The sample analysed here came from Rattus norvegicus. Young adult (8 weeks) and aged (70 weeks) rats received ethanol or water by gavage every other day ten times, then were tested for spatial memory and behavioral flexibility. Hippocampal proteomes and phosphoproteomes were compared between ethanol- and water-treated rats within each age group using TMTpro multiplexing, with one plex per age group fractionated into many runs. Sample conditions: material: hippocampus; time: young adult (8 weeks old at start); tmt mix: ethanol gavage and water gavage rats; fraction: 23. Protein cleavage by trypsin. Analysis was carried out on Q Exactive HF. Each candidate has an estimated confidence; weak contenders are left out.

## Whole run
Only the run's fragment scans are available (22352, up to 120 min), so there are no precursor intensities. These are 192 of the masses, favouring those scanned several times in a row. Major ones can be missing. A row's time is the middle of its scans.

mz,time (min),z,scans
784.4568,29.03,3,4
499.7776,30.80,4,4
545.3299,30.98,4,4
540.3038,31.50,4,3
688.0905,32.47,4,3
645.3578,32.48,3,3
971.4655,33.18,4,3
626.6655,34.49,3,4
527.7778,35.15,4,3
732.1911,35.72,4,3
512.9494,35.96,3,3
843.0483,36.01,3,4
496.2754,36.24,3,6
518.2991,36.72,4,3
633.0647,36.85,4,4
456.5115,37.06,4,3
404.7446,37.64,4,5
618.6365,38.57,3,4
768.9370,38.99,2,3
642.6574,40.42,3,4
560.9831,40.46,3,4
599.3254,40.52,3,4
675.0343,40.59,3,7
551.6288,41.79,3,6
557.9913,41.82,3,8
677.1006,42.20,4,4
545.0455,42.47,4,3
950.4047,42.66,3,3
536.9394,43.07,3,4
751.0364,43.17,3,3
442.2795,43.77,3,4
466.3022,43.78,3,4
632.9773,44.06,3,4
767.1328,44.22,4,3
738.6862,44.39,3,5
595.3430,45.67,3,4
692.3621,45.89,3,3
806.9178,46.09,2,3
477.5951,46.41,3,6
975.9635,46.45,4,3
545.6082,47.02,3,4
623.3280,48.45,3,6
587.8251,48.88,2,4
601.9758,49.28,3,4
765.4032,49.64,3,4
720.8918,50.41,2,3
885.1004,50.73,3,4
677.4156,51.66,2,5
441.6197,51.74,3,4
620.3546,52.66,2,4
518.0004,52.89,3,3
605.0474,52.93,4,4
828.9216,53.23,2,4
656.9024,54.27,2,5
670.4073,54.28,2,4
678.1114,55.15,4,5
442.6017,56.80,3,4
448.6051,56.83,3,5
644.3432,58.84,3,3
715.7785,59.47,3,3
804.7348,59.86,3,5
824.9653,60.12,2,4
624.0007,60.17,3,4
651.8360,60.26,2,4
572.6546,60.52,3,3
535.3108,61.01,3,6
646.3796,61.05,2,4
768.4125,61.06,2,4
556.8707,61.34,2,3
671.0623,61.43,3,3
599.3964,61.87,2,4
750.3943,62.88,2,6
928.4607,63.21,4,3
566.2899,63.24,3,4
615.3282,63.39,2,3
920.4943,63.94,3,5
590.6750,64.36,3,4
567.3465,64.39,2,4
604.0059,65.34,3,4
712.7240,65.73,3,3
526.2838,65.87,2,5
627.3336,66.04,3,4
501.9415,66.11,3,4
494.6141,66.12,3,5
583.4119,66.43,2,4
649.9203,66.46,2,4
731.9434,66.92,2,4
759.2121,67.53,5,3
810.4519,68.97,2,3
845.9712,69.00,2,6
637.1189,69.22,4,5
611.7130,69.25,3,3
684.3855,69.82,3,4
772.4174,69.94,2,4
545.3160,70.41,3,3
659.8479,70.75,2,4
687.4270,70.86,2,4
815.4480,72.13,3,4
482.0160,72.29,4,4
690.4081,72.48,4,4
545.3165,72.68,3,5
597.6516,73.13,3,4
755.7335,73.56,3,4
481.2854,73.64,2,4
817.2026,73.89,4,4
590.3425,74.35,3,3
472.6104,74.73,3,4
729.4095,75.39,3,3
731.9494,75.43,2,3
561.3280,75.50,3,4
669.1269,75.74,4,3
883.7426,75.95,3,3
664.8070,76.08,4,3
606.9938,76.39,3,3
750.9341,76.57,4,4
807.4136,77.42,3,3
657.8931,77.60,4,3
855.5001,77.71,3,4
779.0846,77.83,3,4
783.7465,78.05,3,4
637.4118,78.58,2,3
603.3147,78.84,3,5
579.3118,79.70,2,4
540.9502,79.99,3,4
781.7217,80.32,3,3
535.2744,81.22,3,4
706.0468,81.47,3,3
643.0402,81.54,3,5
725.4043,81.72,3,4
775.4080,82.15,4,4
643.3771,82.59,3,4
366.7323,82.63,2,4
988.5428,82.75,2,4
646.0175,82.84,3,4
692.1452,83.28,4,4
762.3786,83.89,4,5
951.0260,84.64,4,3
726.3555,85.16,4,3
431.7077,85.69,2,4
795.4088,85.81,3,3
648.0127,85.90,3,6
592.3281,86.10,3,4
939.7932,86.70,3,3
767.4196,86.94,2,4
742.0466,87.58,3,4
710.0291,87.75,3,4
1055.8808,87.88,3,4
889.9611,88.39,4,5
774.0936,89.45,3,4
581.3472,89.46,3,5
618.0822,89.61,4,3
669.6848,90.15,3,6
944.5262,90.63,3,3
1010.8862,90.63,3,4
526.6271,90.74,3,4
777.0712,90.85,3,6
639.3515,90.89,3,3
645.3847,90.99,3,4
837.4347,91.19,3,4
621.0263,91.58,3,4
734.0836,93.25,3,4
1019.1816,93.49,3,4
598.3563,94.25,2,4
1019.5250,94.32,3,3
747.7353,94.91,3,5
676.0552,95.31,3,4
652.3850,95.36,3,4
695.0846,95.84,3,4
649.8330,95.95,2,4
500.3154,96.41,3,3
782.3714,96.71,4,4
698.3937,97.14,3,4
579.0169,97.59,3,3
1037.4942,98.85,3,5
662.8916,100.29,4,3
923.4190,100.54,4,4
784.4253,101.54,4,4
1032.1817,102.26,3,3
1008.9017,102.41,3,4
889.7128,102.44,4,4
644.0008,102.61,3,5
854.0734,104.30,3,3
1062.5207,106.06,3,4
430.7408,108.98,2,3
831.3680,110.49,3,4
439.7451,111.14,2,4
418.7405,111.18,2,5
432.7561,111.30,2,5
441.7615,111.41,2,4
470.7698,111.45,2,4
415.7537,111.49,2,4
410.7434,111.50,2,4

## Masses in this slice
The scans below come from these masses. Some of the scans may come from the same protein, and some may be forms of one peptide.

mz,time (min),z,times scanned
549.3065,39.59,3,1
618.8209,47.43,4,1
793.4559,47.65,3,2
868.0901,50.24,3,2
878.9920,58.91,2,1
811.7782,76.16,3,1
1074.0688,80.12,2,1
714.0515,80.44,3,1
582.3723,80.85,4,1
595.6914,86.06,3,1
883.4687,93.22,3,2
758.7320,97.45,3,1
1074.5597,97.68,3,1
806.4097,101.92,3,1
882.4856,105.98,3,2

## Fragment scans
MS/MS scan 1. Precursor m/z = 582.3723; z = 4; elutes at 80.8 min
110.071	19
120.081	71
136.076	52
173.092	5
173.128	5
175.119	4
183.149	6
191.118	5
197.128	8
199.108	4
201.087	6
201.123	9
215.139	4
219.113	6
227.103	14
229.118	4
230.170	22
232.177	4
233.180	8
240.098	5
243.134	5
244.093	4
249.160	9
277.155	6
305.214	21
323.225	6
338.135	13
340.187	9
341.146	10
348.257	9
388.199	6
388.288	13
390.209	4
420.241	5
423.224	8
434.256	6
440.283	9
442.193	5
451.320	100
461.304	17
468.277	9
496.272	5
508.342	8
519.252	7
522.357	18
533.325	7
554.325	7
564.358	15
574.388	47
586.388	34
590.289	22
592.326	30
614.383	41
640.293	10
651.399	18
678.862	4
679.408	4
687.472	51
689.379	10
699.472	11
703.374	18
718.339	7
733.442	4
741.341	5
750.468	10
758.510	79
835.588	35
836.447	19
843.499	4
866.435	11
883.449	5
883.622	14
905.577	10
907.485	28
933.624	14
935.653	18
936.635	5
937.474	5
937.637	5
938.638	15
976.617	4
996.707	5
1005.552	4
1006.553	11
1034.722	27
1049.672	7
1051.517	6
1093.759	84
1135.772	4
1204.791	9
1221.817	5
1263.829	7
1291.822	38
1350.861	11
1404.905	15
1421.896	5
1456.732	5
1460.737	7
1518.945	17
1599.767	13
Peptide call: (tmtpro)-GVLLAFAEQPIK(tmtpro)K(tmtpro) (confidence 99%)
Source protein: FGGY carbohydrate kinase domain-containing protein (Fggy, F1LSP9)
Labelled peaks:
* 120.081 = Imm-F
* 305.214 = whole tag
* 451.320 = y(1)
* 461.304 = b(2)
* 574.388 = b(3)
* 687.472 = b(4)
* 758.510 = b(5)
* 883.622 = y(2)
* 905.577 = b(6)
* 976.617 = b(7)
* 996.707 = y(3)
* 1093.759 = y(4)
* 1204.791 = y(5)-NH3
* 1221.817 = y(5)
* 1350.861 = y(6)
* 1421.896 = y(7)

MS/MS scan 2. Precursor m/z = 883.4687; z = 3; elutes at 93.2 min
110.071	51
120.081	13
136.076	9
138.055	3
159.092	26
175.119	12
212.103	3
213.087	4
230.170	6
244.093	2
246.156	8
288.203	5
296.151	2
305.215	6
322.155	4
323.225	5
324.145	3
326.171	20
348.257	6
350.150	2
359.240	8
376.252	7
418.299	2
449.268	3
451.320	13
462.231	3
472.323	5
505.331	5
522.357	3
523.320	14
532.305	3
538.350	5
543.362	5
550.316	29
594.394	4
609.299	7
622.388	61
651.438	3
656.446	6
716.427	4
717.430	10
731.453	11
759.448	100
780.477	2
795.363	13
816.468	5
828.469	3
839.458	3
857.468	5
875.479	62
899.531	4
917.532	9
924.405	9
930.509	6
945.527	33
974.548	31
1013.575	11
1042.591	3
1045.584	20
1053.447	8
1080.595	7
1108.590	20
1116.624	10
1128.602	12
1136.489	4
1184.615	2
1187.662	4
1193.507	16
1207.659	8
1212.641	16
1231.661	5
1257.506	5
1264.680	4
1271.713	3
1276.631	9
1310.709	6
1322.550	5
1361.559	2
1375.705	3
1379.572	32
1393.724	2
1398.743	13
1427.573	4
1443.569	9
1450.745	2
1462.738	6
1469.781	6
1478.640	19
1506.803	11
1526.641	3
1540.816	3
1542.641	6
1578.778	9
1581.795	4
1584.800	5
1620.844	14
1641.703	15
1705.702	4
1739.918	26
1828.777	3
Peptide call: (tmtpro)-GSTPLDVAAASVM(ox)DNNELALALR (confidence 99%)
Source protein: Ryanodine receptor 2 (Ryr2, B0LPN4)
Labelled peaks:
* 175.119 = y(1)
* 288.203 = y(2)
* 305.215 = whole tag
* 326.171 = internal PLD
* 359.240 = y(3)
* 449.268 = b(2)
* 472.323 = y(4)
* 532.305 = b(3)-H2O
* 543.362 = y(5)
* 550.316 = b(3)
* 656.446 = y(6)
* 857.468 = b(6)-H2O
* 875.479 = b(6)
* 899.531 = y(8)
* 974.548 = b(7)
* 1013.575 = y(9)
* 1045.584 = b(8)
* 1116.624 = b(9)
* 1128.602 = y(10)
* 1187.662 = b(10)
* 1310.709 = y(12)-CH4SO

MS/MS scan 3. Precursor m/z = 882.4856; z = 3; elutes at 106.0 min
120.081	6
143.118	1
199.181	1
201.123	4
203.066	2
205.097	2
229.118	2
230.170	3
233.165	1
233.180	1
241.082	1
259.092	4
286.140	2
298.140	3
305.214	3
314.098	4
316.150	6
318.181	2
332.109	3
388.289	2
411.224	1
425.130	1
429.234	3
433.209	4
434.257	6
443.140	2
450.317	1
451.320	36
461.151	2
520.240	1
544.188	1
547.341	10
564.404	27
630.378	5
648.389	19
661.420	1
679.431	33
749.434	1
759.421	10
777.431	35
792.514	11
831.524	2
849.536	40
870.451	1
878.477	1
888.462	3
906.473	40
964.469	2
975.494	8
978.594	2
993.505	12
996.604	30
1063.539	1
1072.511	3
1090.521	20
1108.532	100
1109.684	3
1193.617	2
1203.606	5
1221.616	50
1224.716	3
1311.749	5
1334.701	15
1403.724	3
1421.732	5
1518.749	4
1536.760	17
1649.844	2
Peptide call: (tmtpro)-ELTEESDLLSDIFGLDLK(tmtpro) (confidence 99%)
Source protein: Ryanodine receptor 2 (Ryr2, B0LPN4)
Labelled peaks:
* 120.081 = Imm-F
* 201.123 = internal LS
* 203.066 = internal SD
* 205.097 = internal FG
* 229.118 = internal DL
* 241.082 = internal EE-H2O
* 259.092 = internal EE
* 286.140 = internal GLD
* 298.140 = internal SDL-H2O
* 305.214 = whole tag
* 314.098 = internal ESD-H2O
* 316.150 = internal SDL
* 318.181 = internal IFG
* 332.109 = internal ESD
* 429.234 = internal SDLL
* 433.209 = internal DIFG
* 434.257 = b(1)
* 451.320 = y(1)
* 461.151 = internal EESD
* 547.341 = b(2)
* 564.404 = y(2)
* 630.378 = b(3)-H2O
* 648.389 = b(3)
* 661.420 = y(3)-H2O
* 679.431 = y(3)
* 749.434 = a(4)
* 759.421 = b(4)-H2O
* 777.431 = b(4)
* 792.514 = y(4)
* 831.524 = y(5)-H2O
* 849.536 = y(5)
* 878.477 = a(5)
* 888.462 = b(5)-H2O
* 906.473 = b(5)
* 975.494 = b(6)-H2O
* 978.594 = y(6)-H2O
* 993.505 = b(6)
* 996.604 = y(6)
* 1090.521 = b(7)-H2O
* 1108.532 = b(7)
* 1109.684 = y(7)
* 1193.617 = a(8)
* 1203.606 = b(8)-H2O
* 1221.616 = b(8)
* 1224.716 = y(8)
* 1311.749 = y(9)
* 1334.701 = b(9)
* 1403.724 = b(10)-H2O
* 1421.732 = b(10)
* 1518.749 = b(11)-H2O
* 1536.760 = b(11)
* 1649.844 = b(12)

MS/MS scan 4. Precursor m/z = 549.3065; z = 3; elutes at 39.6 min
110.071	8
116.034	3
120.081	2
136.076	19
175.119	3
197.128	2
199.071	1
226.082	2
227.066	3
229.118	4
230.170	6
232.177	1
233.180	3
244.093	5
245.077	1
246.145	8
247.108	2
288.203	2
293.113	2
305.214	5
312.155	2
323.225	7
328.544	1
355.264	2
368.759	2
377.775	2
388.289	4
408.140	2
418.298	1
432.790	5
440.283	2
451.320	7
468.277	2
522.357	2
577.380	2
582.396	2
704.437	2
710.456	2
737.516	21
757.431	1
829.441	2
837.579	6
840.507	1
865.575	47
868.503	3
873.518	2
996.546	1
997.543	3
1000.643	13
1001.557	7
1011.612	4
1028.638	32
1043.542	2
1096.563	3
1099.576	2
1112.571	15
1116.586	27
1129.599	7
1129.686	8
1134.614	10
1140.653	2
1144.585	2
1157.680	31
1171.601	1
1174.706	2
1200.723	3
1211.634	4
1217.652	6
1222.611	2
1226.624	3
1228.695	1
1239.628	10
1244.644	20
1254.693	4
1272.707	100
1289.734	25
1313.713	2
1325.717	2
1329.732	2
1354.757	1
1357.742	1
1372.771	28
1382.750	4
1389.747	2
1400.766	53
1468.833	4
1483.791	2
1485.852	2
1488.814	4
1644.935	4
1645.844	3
Peptide call: (tmtpro)-K(tmtpro)QYEDQLN (confidence 99%)
Source protein: Ryanodine receptor 2 (Ryr2, B0LPN4)
Labelled peaks:
* 116.034 = y(1)-NH3
* 136.076 = Imm-Y
* 227.066 = internal ED-H2O
* 229.118 = y(2)-NH3
* 244.093 = internal DQ
* 245.077 = internal ED
* 246.145 = y(2)
* 293.113 = internal YE
* 305.214 = whole tag
* 408.140 = internal YED
* 737.516 = b(1)
* 757.431 = b(7)++
* 837.579 = a(2)
* 865.575 = b(2)
* 1000.643 = a(3)
* 1011.612 = b(3)-NH3
* 1028.638 = b(3)
* 1129.686 = a(4)
* 1140.653 = b(4)-NH3
* 1157.680 = b(4)
* 1254.693 = b(5)-H2O
* 1272.707 = b(5)
* 1372.771 = a(6)
* 1382.750 = b(6)-H2O
* 1400.766 = b(6)

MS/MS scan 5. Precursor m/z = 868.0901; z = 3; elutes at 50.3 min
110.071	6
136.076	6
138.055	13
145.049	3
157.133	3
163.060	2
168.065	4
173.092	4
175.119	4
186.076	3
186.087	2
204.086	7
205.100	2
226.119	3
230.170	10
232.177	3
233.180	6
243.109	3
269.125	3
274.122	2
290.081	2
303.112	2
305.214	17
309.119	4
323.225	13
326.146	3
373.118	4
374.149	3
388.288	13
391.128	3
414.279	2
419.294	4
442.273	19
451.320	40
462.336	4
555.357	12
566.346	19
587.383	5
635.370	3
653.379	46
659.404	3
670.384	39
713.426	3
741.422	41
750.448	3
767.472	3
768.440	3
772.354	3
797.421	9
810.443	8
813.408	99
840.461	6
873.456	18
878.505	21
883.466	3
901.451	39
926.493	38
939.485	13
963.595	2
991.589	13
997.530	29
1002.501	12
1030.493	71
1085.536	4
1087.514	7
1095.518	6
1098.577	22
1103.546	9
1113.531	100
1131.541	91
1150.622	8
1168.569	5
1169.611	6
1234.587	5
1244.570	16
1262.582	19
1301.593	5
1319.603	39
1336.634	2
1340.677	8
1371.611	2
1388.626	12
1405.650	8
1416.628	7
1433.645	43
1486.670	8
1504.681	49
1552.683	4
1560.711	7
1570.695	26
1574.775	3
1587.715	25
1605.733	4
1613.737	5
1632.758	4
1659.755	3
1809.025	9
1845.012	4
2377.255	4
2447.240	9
Peptide call: (tmtpro)-HLDAC(cam)ETMGNATAIC(cam)SDK(tmtpro) (confidence 99%)
Source protein: Plasma membrane calcium-transporting ATPase 1 (Atp2b1, P11505) (or a close relative)
Labelled peaks:
* 110.071 = Imm-H
* 173.092 = internal AT
* 186.087 = internal NA
* 243.109 = internal GNA
* 274.122 = internal IC(cam)
* 290.081 = internal C(cam)E
* 303.112 = internal MGN
* 305.214 = whole tag
* 373.118 = internal C(cam)ET-H2O
* 374.149 = internal MGNA
* 391.128 = internal C(cam)ET
* 414.279 = a(1)
* 442.273 = b(1)
* 451.320 = y(1)
* 555.357 = b(2)
* 566.346 = y(2)
* 635.370 = y(3)-H2O
* 653.379 = y(3)
* 670.384 = b(3)
* 713.426 = a(4)
* 741.422 = b(4)
* 813.408 = y(4)
* 873.456 = a(5)
* 901.451 = b(5)
* 926.493 = y(5)
* 997.530 = y(6)
* 1002.501 = a(6)
* 1030.493 = b(6)
* 1098.577 = y(7)
* 1103.546 = a(7)
* 1113.531 = b(7)-H2O
* 1131.541 = b(7)
* 1169.611 = y(8)
* 1234.587 = a(8)
* 1244.570 = b(8)-H2O
* 1262.582 = b(8)
* 1301.593 = b(9)-H2O
* 1319.603 = b(9)
* 1340.677 = y(10)
* 1405.650 = a(10)
* 1416.628 = b(10)-NH3
* 1433.645 = b(10)
* 1486.670 = b(11)-H2O
* 1504.681 = b(11)
* 1587.715 = b(12)-H2O
* 1605.733 = b(12)
* 1659.755 = b(13)-NH3

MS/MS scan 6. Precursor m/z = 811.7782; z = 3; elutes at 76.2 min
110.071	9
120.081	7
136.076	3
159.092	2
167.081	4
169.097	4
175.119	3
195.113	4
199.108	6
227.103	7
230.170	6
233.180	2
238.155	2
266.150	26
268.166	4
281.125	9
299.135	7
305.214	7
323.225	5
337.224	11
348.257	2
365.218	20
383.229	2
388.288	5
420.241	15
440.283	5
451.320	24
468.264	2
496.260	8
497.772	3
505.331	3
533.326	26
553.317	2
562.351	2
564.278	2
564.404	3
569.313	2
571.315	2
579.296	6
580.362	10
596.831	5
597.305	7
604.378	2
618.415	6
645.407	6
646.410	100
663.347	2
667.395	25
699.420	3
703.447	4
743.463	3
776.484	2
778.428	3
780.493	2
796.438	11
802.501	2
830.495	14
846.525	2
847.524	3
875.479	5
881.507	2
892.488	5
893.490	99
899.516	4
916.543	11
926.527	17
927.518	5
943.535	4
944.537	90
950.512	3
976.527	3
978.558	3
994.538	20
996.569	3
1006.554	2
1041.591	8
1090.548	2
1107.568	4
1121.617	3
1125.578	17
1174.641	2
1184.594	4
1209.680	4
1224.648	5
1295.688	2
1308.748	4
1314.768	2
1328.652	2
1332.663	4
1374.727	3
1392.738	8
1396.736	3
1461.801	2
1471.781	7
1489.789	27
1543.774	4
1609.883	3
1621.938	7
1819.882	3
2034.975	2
Peptide call: (tmtpro)-DILPSNPPAVMTPESEK(tmtpro) (confidence 99%)
Source protein: Protein KTI12 homolog (Kti12, Q5I0L7)
Labelled peaks:
* 169.097 = internal PA
* 195.113 = internal PP
* 199.108 = internal TP
* 227.103 = internal PE
* 266.150 = internal PPA
* 268.166 = internal PAV
* 281.125 = internal PSN-H2O
* 299.135 = internal PSN
* 305.214 = whole tag
* 365.218 = internal PPAV
* 420.241 = b(1)
* 451.320 = y(1)
* 496.260 = internal PPAVM
* 497.772 = y(6)++
* 505.331 = a(2)
* 533.326 = b(2)
* 562.351 = y(2)-H2O
* 564.278 = internal PSNPPA
* 580.362 = y(2)
* 597.305 = internal PPAVMT
* 618.415 = a(3)
* 646.410 = b(3)
* 667.395 = y(3)
* 743.463 = b(4)
* 778.428 = y(4)-H2O
* 796.438 = y(4)
* 802.501 = a(5)
* 830.495 = b(5)
* 875.479 = y(5)-H2O
* 893.490 = y(5)
* 916.543 = a(6)
* 926.527 = b(6)-H2O
* 927.518 = b(6)-NH3
* 944.537 = b(6)
* 976.527 = y(6)-H2O
* 994.538 = y(6)
* 1041.591 = b(7)
* 1107.568 = y(7)-H2O
* 1121.617 = b(8)-NH3
* 1125.578 = y(7)
* 1209.680 = b(9)
* 1224.648 = y(8)
* 1295.688 = y(9)
* 1308.748 = b(10)
* 1374.727 = y(10)-H2O
* 1392.738 = y(10)
* 1471.781 = y(11)-H2O
* 1489.789 = y(11)

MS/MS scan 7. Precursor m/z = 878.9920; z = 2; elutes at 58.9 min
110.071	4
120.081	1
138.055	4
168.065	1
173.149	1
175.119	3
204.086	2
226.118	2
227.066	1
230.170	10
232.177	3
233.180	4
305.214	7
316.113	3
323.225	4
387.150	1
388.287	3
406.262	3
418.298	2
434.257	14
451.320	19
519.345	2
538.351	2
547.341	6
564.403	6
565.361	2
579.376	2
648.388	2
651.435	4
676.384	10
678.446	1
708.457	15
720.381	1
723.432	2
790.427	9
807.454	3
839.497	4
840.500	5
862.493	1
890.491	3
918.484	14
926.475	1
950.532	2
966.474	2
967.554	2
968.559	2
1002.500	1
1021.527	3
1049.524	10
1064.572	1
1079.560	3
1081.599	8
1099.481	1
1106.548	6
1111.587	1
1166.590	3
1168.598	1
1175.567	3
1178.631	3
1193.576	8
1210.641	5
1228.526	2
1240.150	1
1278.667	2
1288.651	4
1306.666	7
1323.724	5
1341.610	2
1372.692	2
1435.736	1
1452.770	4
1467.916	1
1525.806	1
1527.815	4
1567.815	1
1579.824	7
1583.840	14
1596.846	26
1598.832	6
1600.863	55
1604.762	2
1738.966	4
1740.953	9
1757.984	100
Peptide call: (tmtpro)-ELENQMGSLK(tmtpro) (confidence 99%)
Source protein: Sarcolemmal membrane-associated protein (Slmap, P0C219)
Labelled peaks:
* 305.214 = whole tag
* 406.262 = a(1)
* 434.257 = b(1)
* 451.320 = y(1)
* 519.345 = a(2)
* 547.341 = b(2)
* 564.403 = y(2)
* 648.388 = a(3)
* 651.435 = y(3)
* 676.384 = b(3)
* 708.457 = y(4)
* 790.427 = b(4)
* 839.497 = y(5)
* 890.491 = a(5)
* 918.484 = b(5)
* 950.532 = y(6)-NH3
* 967.554 = y(6)
* 1021.527 = a(6)
* 1049.524 = b(6)
* 1064.572 = y(7)-NH3
* 1081.599 = y(7)
* 1106.548 = b(7)
* 1175.567 = b(8)-H2O
* 1193.576 = b(8)
* 1210.641 = y(8)
* 1278.667 = a(9)
* 1288.651 = b(9)-H2O
* 1306.666 = b(9)
* 1323.724 = y(9)

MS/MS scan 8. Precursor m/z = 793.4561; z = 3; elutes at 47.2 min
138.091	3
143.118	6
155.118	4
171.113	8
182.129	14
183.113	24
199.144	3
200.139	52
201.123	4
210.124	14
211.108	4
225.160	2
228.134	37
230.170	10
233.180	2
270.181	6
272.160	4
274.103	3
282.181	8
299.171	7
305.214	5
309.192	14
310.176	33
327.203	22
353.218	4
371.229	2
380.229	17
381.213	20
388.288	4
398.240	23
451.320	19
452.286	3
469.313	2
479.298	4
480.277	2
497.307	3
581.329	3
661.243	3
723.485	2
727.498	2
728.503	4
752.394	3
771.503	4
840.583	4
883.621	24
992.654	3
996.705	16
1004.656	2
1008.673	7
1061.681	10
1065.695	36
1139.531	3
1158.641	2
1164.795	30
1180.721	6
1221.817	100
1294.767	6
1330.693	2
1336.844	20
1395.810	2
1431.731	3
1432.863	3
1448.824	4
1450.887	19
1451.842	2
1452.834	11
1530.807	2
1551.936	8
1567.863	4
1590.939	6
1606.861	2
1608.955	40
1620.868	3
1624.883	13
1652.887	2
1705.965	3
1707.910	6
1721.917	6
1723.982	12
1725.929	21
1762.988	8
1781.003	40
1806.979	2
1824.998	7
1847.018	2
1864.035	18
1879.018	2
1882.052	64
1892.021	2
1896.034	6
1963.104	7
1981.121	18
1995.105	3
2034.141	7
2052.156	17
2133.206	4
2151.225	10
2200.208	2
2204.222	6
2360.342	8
Peptide call: QVVAVTGDGTNDGPALK(tmtpro)K(tmtpro) (confidence 99%)
Source protein: Plasma membrane calcium-transporting ATPase 1 (Atp2b1, P11505) (or a close relative)
Labelled peaks:
* 143.118 = internal VA-CO
* 171.113 = internal VA
* 183.113 = internal VT-H2O
* 199.144 = internal VV
* 200.139 = a(2)
* 201.123 = internal VT
* 210.124 = b(2)-H2O
* 211.108 = b(2)-NH3
* 228.134 = b(2)
* 270.181 = internal VVA
* 272.160 = internal AVT
* 274.103 = internal TGD
* 282.181 = internal PAL
* 305.214 = whole tag
* 309.192 = b(3)-H2O
* 310.176 = b(3)-NH3
* 327.203 = b(3)
* 371.229 = internal VAVT
* 380.229 = b(4)-H2O
* 381.213 = b(4)-NH3
* 398.240 = b(4)
* 451.320 = y(1)
* 469.313 = a(5)
* 479.298 = b(5)-H2O
* 480.277 = b(5)-NH3
* 497.307 = b(5)
* 581.329 = b(6)-NH3
* 752.394 = b(8)-H2O
* 883.621 = y(2)
* 996.705 = y(3)
* 1139.531 = b(12)-H2O
* 1164.795 = y(5)
* 1221.817 = y(6)
* 1336.844 = y(7)
* 1432.863 = y(8)-H2O
* 1450.887 = y(8)
* 1551.936 = y(9)
* 1590.939 = y(10)-H2O
* 1608.955 = y(10)
* 1705.965 = y(11)-H2O
* 1723.982 = y(11)
* 1762.988 = y(12)-H2O
* 1781.003 = y(12)
* 1864.035 = y(13)-H2O
* 1882.052 = y(13)
* 1963.104 = y(14)-H2O
* 1981.121 = y(14)
* 2034.141 = y(15)-H2O
* 2052.156 = y(15)
* 2133.206 = y(16)-H2O
* 2151.225 = y(16)

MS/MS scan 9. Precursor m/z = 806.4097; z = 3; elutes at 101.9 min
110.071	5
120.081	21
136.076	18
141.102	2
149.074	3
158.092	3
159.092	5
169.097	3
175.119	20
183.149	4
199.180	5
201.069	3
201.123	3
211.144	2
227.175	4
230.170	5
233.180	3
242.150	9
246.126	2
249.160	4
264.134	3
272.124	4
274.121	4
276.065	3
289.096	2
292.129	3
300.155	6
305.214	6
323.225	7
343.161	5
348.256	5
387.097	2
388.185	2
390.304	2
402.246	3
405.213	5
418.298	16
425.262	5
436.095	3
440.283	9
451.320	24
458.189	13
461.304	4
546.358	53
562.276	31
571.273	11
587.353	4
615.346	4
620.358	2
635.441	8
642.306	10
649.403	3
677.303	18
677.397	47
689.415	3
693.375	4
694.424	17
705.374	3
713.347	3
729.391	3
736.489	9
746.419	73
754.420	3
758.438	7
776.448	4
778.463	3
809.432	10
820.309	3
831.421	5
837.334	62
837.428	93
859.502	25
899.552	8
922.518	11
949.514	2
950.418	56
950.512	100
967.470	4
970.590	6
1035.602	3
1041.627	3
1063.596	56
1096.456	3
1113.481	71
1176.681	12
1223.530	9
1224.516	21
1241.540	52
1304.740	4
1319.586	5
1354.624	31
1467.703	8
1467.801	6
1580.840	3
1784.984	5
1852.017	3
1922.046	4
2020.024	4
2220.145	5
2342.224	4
Peptide call: (tmtpro)-LQMC(cam)LLLQYLC(cam)DC(cam)QVR (confidence 99%)
Source protein: Ryanodine receptor 2 (Ryr2, B0LPN4)
Labelled peaks:
* 136.076 = Imm-Y
* 158.092 = y(1)-NH3
* 175.119 = y(1)
* 199.180 = internal LL-CO
* 227.175 = internal LL
* 242.150 = internal LQ
* 246.126 = internal C(cam)L-CO
* 264.134 = internal QY-CO
* 274.121 = internal C(cam)L
* 276.065 = internal C(cam)D
* 289.096 = internal C(cam)Q
* 292.129 = internal QY
* 305.214 = whole tag
* 390.304 = a(1)
* 402.246 = y(3)
* 405.213 = internal LQY
* 418.298 = b(1)
* 436.095 = internal C(cam)DC(cam)
* 546.358 = b(2)
* 562.276 = y(4)
* 649.403 = a(3)
* 677.303 = y(5)
* 677.397 = b(3)
* 809.432 = a(4)
* 820.309 = y(6)-NH3
* 837.334 = y(6)
* 837.428 = b(4)
* 922.518 = a(5)
* 950.418 = y(7)
* 950.512 = b(5)
* 1035.602 = a(6)
* 1063.596 = b(6)
* 1096.456 = y(8)-NH3
* 1113.481 = y(8)
* 1176.681 = b(7)
* 1223.530 = y(9)-H2O
* 1224.516 = y(9)-NH3
* 1241.540 = y(9)
* 1304.740 = b(8)
* 1354.624 = y(10)
* 1467.703 = y(11)
* 1467.801 = b(9)

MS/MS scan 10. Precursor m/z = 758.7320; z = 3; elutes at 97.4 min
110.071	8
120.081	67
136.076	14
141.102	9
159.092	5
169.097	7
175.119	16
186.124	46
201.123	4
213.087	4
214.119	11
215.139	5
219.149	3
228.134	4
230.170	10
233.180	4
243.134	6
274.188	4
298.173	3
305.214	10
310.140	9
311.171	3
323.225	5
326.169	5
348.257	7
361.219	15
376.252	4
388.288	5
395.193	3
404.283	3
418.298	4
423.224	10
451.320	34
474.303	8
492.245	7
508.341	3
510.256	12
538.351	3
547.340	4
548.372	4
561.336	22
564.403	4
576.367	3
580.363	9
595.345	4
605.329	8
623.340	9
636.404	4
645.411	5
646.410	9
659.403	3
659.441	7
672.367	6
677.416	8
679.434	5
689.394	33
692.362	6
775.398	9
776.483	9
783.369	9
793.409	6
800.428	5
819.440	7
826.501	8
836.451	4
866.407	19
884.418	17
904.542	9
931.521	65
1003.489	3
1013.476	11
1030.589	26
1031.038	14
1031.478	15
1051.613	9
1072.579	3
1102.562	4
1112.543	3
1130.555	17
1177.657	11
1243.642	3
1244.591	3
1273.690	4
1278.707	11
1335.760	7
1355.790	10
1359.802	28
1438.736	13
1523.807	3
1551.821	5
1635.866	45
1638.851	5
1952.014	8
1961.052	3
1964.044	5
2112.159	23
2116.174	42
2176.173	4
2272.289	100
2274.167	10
Peptide call: NVPPDLSIC(cam)TFVLEQSLSVR (confidence 99%)
Source protein: Ryanodine receptor 2 (Ryr2, B0LPN4)
Labelled peaks:
* 120.081 = Imm-F
* 175.119 = y(1)
* 186.124 = a(2)
* 214.119 = b(2)
* 274.188 = y(2)
* 310.140 = internal PPD
* 311.171 = b(3)
* 326.169 = internal PDL
* 361.219 = y(3)
* 423.224 = internal PPDL
* 474.303 = y(4)
* 510.256 = internal PPDLS
* 561.336 = y(5)
* 623.340 = internal PPDLSI
* 672.367 = y(6)-NH3
* 689.394 = y(6)
* 800.428 = y(7)-H2O
* 836.451 = b(8)
* 931.521 = y(8)
* 1030.589 = y(9)
* 1031.038 = y(18)++
* 1177.657 = y(10)
* 1244.591 = b(11)
* 1278.707 = y(11)
* 1438.736 = y(12)
* 1551.821 = y(13)
* 1638.851 = y(14)
* 2274.167 = precursor

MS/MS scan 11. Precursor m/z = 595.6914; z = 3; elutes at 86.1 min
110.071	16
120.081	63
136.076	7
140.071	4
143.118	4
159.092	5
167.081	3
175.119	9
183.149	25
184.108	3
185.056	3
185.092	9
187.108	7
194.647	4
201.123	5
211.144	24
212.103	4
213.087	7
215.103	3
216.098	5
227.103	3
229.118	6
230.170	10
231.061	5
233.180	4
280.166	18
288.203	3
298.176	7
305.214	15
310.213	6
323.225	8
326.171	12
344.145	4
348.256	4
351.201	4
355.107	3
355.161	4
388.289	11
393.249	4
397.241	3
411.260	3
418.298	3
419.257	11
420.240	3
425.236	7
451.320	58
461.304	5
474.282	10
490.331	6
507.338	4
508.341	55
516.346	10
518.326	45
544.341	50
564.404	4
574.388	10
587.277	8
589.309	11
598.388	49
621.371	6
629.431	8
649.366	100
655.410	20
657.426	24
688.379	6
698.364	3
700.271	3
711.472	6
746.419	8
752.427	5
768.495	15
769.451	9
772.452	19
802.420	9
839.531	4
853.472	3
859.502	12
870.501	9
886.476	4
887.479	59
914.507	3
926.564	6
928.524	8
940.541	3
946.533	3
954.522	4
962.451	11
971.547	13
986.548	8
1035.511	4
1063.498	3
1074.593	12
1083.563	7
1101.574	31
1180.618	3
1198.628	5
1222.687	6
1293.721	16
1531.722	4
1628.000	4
Peptide call: (tmtpro)-NVMPLSAGLFK(tmtpro) (confidence 99%)
Source protein: Ryanodine receptor 2 (Ryr2, B0LPN4)
Labelled peaks:
* 120.081 = Imm-F
* 216.098 = internal SAG
* 280.166 = internal PLS-H2O
* 298.176 = internal PLS
* 305.214 = whole tag
* 419.257 = b(1)
* 451.320 = y(1)
* 490.331 = a(2)
* 518.326 = b(2)
* 598.388 = y(2)
* 621.371 = a(3)
* 649.366 = b(3)
* 711.472 = y(3)
* 746.419 = b(4)
* 768.495 = y(4)
* 839.531 = y(5)
* 859.502 = b(5)
* 926.564 = y(6)
* 928.524 = b(6)-H2O
* 946.533 = b(6)
* 1074.593 = b(8)

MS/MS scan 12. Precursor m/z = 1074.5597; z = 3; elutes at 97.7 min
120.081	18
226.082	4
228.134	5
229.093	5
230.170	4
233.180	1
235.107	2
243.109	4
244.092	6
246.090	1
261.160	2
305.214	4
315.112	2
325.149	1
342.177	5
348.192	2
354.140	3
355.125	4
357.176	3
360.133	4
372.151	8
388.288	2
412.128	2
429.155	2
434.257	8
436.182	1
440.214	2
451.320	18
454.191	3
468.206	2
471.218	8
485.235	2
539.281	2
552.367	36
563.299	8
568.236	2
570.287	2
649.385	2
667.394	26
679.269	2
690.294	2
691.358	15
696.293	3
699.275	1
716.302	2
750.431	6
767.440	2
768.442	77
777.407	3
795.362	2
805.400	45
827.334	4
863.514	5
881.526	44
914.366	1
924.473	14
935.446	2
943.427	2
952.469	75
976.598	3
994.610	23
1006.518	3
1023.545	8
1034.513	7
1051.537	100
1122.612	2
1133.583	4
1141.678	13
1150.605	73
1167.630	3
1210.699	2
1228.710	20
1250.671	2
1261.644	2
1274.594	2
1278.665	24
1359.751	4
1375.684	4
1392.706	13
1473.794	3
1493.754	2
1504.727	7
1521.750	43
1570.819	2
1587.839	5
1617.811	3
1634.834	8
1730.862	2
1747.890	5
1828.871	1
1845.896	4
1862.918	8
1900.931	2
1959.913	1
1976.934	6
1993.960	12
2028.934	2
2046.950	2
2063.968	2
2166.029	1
Peptide call: (tmtpro)-EEQNFVVQNEINNMSFLITDTK(tmtpro) (confidence 99%)
Source protein: Ryanodine receptor 2 (Ryr2, B0LPN4)
Labelled peaks:
* 120.081 = Imm-F
* 226.082 = internal NE-H2O
* 228.134 = internal VQ
* 229.093 = internal NN
* 235.107 = internal SF
* 243.109 = internal QN
* 244.092 = internal NE
* 246.090 = internal NM
* 261.160 = internal FL
* 305.214 = whole tag
* 342.177 = internal VQN
* 348.192 = internal SFL
* 354.140 = internal EQN-H2O
* 357.176 = internal NEI
* 360.133 = internal NNM
* 372.151 = internal EQN
* 434.257 = b(1)
* 451.320 = y(1)
* 471.218 = internal VQNE
* 485.235 = internal QNEI
* 552.367 = y(2)
* 563.299 = b(2)
* 649.385 = y(3)-H2O
* 667.394 = y(3)
* 691.358 = b(3)
* 750.431 = y(4)-H2O
* 768.442 = y(4)
* 777.407 = a(4)
* 805.400 = b(4)
* 863.514 = y(5)-H2O
* 881.526 = y(5)
* 924.473 = a(5)
* 935.446 = b(5)-NH3
* 952.469 = b(5)
* 976.598 = y(6)-H2O
* 994.610 = y(6)
* 1023.545 = a(6)
* 1034.513 = b(6)-NH3
* 1051.537 = b(6)
* 1122.612 = a(7)
* 1133.583 = b(7)-NH3
* 1141.678 = y(7)
* 1150.605 = b(7)
* 1210.699 = y(8)-H2O
* 1228.710 = y(8)
* 1250.671 = a(8)
* 1261.644 = b(8)-NH3
* 1278.665 = b(8)
* 1359.751 = y(9)
* 1375.684 = b(9)-NH3
* 1392.706 = b(9)
* 1473.794 = y(10)
* 1493.754 = a(10)
* 1504.727 = b(10)-NH3
* 1521.750 = b(10)
* 1570.819 = y(11)-NH3
* 1587.839 = y(11)
* 1617.811 = b(11)-NH3
* 1634.834 = b(11)
* 1730.862 = b(12)-H2O
* 1845.896 = b(13)-NH3
* 1862.918 = b(13)
* 1976.934 = b(14)-NH3
* 1993.960 = b(14)
* 2063.968 = b(15)-NH3

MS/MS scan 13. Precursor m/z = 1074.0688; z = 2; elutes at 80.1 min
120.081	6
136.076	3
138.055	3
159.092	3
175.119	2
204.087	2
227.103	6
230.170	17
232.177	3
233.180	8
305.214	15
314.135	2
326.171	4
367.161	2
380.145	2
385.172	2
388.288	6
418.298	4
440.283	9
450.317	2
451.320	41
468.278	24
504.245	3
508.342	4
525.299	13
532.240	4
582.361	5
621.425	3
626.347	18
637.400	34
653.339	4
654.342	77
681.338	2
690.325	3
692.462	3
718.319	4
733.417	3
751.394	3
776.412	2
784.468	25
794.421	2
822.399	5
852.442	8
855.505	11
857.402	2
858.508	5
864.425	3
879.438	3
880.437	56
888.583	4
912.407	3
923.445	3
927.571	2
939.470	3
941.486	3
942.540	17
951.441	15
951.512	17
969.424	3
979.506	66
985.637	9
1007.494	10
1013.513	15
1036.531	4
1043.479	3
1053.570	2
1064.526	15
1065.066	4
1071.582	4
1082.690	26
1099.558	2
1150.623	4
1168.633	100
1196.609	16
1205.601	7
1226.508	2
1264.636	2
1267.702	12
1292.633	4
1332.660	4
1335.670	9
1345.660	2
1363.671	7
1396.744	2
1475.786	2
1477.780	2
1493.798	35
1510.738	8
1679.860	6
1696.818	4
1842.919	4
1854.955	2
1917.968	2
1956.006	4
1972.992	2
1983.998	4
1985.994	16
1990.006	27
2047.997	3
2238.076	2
Peptide call: (tmtpro)-YGEPEVPESAFWK(tmtpro) (confidence 99%)
Source protein: Ryanodine receptor 2 (Ryr2, B0LPN4)
Labelled peaks:
* 120.081 = Imm-F
* 136.076 = Imm-Y
* 159.092 = Imm-W
* 227.103 = internal EP
* 305.214 = whole tag
* 314.135 = internal PES
* 326.171 = internal PEV
* 385.172 = internal PESA
* 440.283 = a(1)
* 451.320 = y(1)
* 468.278 = b(1)
* 525.299 = b(2)
* 532.240 = internal PESAF
* 626.347 = a(3)
* 637.400 = y(2)
* 654.342 = b(3)
* 718.319 = internal PESAFW
* 751.394 = b(4)
* 784.468 = y(3)
* 852.442 = a(5)
* 855.505 = y(4)
* 880.437 = b(5)
* 942.540 = y(5)
* 951.512 = a(6)
* 979.506 = b(6)
* 1053.570 = y(6)-H2O
* 1065.066 = precursor-H2O++
* 1071.582 = y(6)
* 1150.623 = y(7)-H2O
* 1168.633 = y(7)
* 1205.601 = b(8)
* 1264.636 = a(9)
* 1267.702 = y(8)
* 1292.633 = b(9)
* 1335.670 = a(10)
* 1345.660 = b(10)-H2O
* 1363.671 = b(10)
* 1396.744 = y(9)
* 1475.786 = y(10)-H2O
* 1493.798 = y(10)
* 1510.738 = b(11)
* 1679.860 = y(12)
* 1696.818 = b(12)

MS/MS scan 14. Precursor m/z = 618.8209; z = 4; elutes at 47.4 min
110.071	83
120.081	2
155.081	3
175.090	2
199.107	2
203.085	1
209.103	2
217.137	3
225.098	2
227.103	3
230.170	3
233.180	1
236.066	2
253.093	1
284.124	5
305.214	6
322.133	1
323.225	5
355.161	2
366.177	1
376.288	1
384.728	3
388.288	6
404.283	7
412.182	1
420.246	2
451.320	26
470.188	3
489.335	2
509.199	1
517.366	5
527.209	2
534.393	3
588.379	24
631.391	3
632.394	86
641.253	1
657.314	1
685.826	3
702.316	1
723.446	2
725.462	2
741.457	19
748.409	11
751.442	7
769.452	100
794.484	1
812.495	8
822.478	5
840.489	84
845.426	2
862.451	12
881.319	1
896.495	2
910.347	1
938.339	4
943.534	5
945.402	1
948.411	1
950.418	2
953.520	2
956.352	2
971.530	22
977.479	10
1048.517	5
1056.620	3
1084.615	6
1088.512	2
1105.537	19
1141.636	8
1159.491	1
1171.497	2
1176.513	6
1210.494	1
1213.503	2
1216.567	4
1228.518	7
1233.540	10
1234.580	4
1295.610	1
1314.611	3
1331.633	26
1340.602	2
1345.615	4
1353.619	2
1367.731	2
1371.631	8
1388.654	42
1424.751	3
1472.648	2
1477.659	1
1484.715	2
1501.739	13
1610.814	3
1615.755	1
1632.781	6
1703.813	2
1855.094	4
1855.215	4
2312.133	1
Peptide call: (tmtpro)-VLDHAMIGPEGADNC(cam)HK(tmtpro) (confidence 99%)
Source protein: Beta-catenin-like protein 1 (Ctnnbl1, Q4V8K2)
Labelled peaks:
* 110.071 = Imm-H
* 155.081 = internal GP
* 175.090 = internal AM-CO
* 199.107 = internal PE-CO
* 203.085 = internal AM
* 209.103 = internal HA
* 225.098 = internal DH-CO
* 227.103 = internal PE
* 253.093 = internal DH
* 284.124 = internal GPE
* 305.214 = whole tag
* 355.161 = internal PEGA
* 366.177 = internal LDH
* 376.288 = a(1)
* 404.283 = b(1)
* 451.320 = y(1)
* 470.188 = internal PEGAD
* 517.366 = b(2)
* 588.379 = y(2)
* 632.394 = b(3)
* 657.314 = y(9)-H2O++
* 685.826 = y(10)-H2O++
* 741.457 = a(4)
* 748.409 = y(3)
* 751.442 = b(4)-H2O
* 769.452 = b(4)
* 812.495 = a(5)
* 822.478 = b(5)-H2O
* 840.489 = b(5)
* 845.426 = y(4)-NH3
* 862.451 = y(4)
* 943.534 = a(6)
* 953.520 = b(6)-H2O
* 971.530 = b(6)
* 977.479 = y(5)
* 1048.517 = y(6)
* 1056.620 = a(7)
* 1084.615 = b(7)
* 1088.512 = y(7)-NH3
* 1105.537 = y(7)
* 1141.636 = b(8)
* 1216.567 = y(8)-H2O
* 1234.580 = y(8)
* 1314.611 = y(9)-NH3
* 1331.633 = y(9)
* 1367.731 = b(10)
* 1371.631 = y(10)-NH3
* 1388.654 = y(10)
* 1424.751 = b(11)
* 1484.715 = y(11)-NH3
* 1501.739 = y(11)
* 1610.814 = b(13)
* 1615.755 = y(12)-NH3
* 1632.781 = y(12)
* 1703.813 = y(13)

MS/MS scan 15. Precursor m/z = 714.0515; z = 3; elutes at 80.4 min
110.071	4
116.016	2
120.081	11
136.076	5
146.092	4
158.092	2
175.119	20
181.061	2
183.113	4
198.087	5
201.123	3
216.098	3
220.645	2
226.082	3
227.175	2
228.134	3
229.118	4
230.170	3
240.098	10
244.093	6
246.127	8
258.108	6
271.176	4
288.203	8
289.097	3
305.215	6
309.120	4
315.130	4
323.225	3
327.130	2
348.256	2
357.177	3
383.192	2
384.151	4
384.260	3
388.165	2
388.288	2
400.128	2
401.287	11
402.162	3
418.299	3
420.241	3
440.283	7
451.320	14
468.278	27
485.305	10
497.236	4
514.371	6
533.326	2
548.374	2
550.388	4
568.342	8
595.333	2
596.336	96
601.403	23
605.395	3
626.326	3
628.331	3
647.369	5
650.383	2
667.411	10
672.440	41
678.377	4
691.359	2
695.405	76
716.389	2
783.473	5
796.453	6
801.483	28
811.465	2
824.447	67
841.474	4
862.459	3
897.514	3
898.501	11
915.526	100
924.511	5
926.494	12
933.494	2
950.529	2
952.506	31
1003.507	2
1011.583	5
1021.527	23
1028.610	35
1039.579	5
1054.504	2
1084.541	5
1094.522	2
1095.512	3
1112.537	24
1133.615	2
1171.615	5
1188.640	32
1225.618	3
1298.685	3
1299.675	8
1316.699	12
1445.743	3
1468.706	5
Peptide call: (tmtpro)-YQVEQC(cam)INEASIIIR (confidence 99%)
Source protein: Spermatid perinuclear RNA-binding protein (Strbp, Q9JKU6)
Labelled peaks:
* 136.076 = Imm-Y
* 158.092 = y(1)-NH3
* 175.119 = y(1)
* 183.113 = internal SI-H2O
* 201.123 = internal SI
* 216.098 = internal NE-CO
* 226.082 = internal NE-H2O
* 227.175 = internal II
* 228.134 = internal QV
* 229.118 = internal VE
* 240.098 = internal EQ-H2O
* 244.093 = internal NE
* 258.108 = internal EQ
* 271.176 = y(2)-NH3
* 288.203 = y(2)
* 289.097 = internal QC(cam)
* 305.215 = whole tag
* 315.130 = internal NEA
* 357.177 = internal QVE
* 384.260 = y(3)-NH3
* 388.165 = internal C(cam)IN
* 401.287 = y(3)
* 402.162 = internal NEAS
* 440.283 = a(1)
* 468.278 = b(1)
* 514.371 = y(4)
* 568.342 = a(2)
* 596.336 = b(2)
* 601.403 = y(5)
* 667.411 = a(3)
* 672.440 = y(6)
* 678.377 = b(3)-NH3
* 695.405 = b(3)
* 783.473 = y(7)-H2O
* 796.453 = a(4)
* 801.483 = y(7)
* 824.447 = b(4)
* 897.514 = y(8)-H2O
* 898.501 = y(8)-NH3
* 915.526 = y(8)
* 924.511 = a(5)
* 952.506 = b(5)
* 1011.583 = y(9)-NH3
* 1028.610 = y(9)
* 1084.541 = a(6)
* 1094.522 = b(6)-H2O
* 1095.512 = b(6)-NH3
* 1112.537 = b(6)
* 1171.615 = y(10)-NH3
* 1188.640 = y(10)
* 1225.618 = b(7)
* 1298.685 = y(11)-H2O
* 1299.675 = y(11)-NH3
* 1316.699 = y(11)
* 1445.743 = y(12)
* 1468.706 = b(9)

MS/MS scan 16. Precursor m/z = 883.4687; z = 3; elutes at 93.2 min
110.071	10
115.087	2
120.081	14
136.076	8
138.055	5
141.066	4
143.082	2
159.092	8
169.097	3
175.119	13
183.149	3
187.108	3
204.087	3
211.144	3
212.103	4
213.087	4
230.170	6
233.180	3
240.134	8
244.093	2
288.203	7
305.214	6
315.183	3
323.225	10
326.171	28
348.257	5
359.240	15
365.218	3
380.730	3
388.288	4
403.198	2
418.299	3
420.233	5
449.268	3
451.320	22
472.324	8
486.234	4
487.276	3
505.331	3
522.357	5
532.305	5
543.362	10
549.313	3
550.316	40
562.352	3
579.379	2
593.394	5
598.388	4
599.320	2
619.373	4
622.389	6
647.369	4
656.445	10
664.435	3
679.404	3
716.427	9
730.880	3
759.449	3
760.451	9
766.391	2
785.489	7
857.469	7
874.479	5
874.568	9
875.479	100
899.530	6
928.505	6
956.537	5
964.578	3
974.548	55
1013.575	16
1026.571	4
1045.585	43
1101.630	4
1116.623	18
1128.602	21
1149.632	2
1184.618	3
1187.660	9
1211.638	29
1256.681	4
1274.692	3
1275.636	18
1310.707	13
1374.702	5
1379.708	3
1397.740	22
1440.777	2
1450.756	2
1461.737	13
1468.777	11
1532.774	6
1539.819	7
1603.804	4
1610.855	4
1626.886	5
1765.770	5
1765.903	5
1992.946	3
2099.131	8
The same precursor as scan 2 and at about the same time. Shared peaks include scan 2's y(2), y(3), y(4), y(5), y(6), y(8), y(9) and y(10).
Peptide call: (tmtpro)-GSTPLDVAAASVM(ox)DNNELALALR (confidence 99%)
Source protein: Ryanodine receptor 2 (Ryr2, B0LPN4)
Labelled peaks:
* 115.087 = internal AA-CO
* 143.082 = internal AA
* 169.097 = internal SV-H2O
* 175.119 = y(1)
* 183.149 = internal PL-CO
* 187.108 = internal SV
* 211.144 = internal PL
* 244.093 = internal NE
* 288.203 = y(2)
* 305.214 = whole tag
* 326.171 = internal PLD
* 359.240 = y(3)
* 449.268 = b(2)
* 472.324 = y(4)
* 532.305 = b(3)-H2O
* 543.362 = y(5)
* 550.316 = b(3)
* 619.373 = a(4)
* 647.369 = b(4)
* 656.445 = y(6)
* 760.451 = b(5)
* 785.489 = y(7)
* 857.469 = b(6)-H2O
* 875.479 = b(6)
* 899.530 = y(8)
* 956.537 = b(7)-H2O
* 974.548 = b(7)
* 1013.575 = y(9)
* 1045.585 = b(8)
* 1116.623 = b(9)
* 1128.602 = y(10)
* 1187.660 = b(10)
* 1211.638 = y(11)-CH4SO
* 1256.681 = b(11)-H2O
* 1274.692 = b(11)
* 1275.636 = y(11)
* 1310.707 = y(12)-CH4SO
* 1374.702 = y(12)
* 1397.740 = y(13)-CH4SO
* 1461.737 = y(13)
* 1468.777 = y(14)-CH4SO
* 1532.774 = y(14)
* 1539.819 = y(15)-CH4SO
* 1603.804 = y(15)
* 1610.855 = y(16)-CH4SO
* 1992.946 = b(17)

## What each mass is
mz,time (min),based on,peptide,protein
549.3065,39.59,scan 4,(tmtpro)-K(tmtpro)QYEDQLN,Ryr2
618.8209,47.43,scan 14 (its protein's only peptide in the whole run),(tmtpro)-VLDHAMIGPEGADNC(cam)HK(tmtpro),Ctnnbl1 (rests on one peptide)
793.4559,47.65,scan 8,QVVAVTGDGTNDGPALK(tmtpro)K(tmtpro),Atp2b1 (or a close relative)
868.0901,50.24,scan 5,(tmtpro)-HLDAC(cam)ETMGNATAIC(cam)SDK(tmtpro),Atp2b1 (or a close relative)
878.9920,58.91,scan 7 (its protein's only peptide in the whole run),(tmtpro)-ELENQMGSLK(tmtpro),Slmap (rests on one peptide)
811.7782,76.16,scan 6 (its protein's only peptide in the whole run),(tmtpro)-DILPSNPPAVMTPESEK(tmtpro),Kti12 (rests on one peptide)
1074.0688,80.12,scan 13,(tmtpro)-YGEPEVPESAFWK(tmtpro),Ryr2
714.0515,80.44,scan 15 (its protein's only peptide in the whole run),(tmtpro)-YQVEQC(cam)INEASIIIR,Strbp (rests on one peptide)
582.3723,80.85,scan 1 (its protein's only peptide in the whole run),(tmtpro)-GVLLAFAEQPIK(tmtpro)K(tmtpro),Fggy (rests on one peptide)
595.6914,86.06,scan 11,(tmtpro)-NVMPLSAGLFK(tmtpro),Ryr2
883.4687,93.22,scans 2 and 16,(tmtpro)-GSTPLDVAAASVM(ox)DNNELALALR,Ryr2
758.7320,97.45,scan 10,NVPPDLSIC(cam)TFVLEQSLSVR,Ryr2
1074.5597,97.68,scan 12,(tmtpro)-EEQNFVVQNEINNMSFLITDTK(tmtpro),Ryr2
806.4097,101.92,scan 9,(tmtpro)-LQMC(cam)LLLQYLC(cam)DC(cam)QVR,Ryr2
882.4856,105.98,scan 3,(tmtpro)-ELTEESDLLSDIFGLDLK(tmtpro),Ryr2

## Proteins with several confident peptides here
- Scans 2, 3, 4, 9, 10, 11, 12, 13 and 16: 8 peptides of Ryanodine receptor 2 (Ryr2, B0LPN4). These scans cover residues 57-76, 1556-1566, 1896-1911, 2228-2250, 3407-3428, 4356-4373, 4457-4469 and 4948-4955 of its 4955 residues.
- Scans 5 and 8: 2 peptides of Plasma membrane calcium-transporting ATPase 1 (Atp2b1, P11505). These scans cover residues 459-476 and 790-807 of its 1220 residues. Each could also come from a close relative.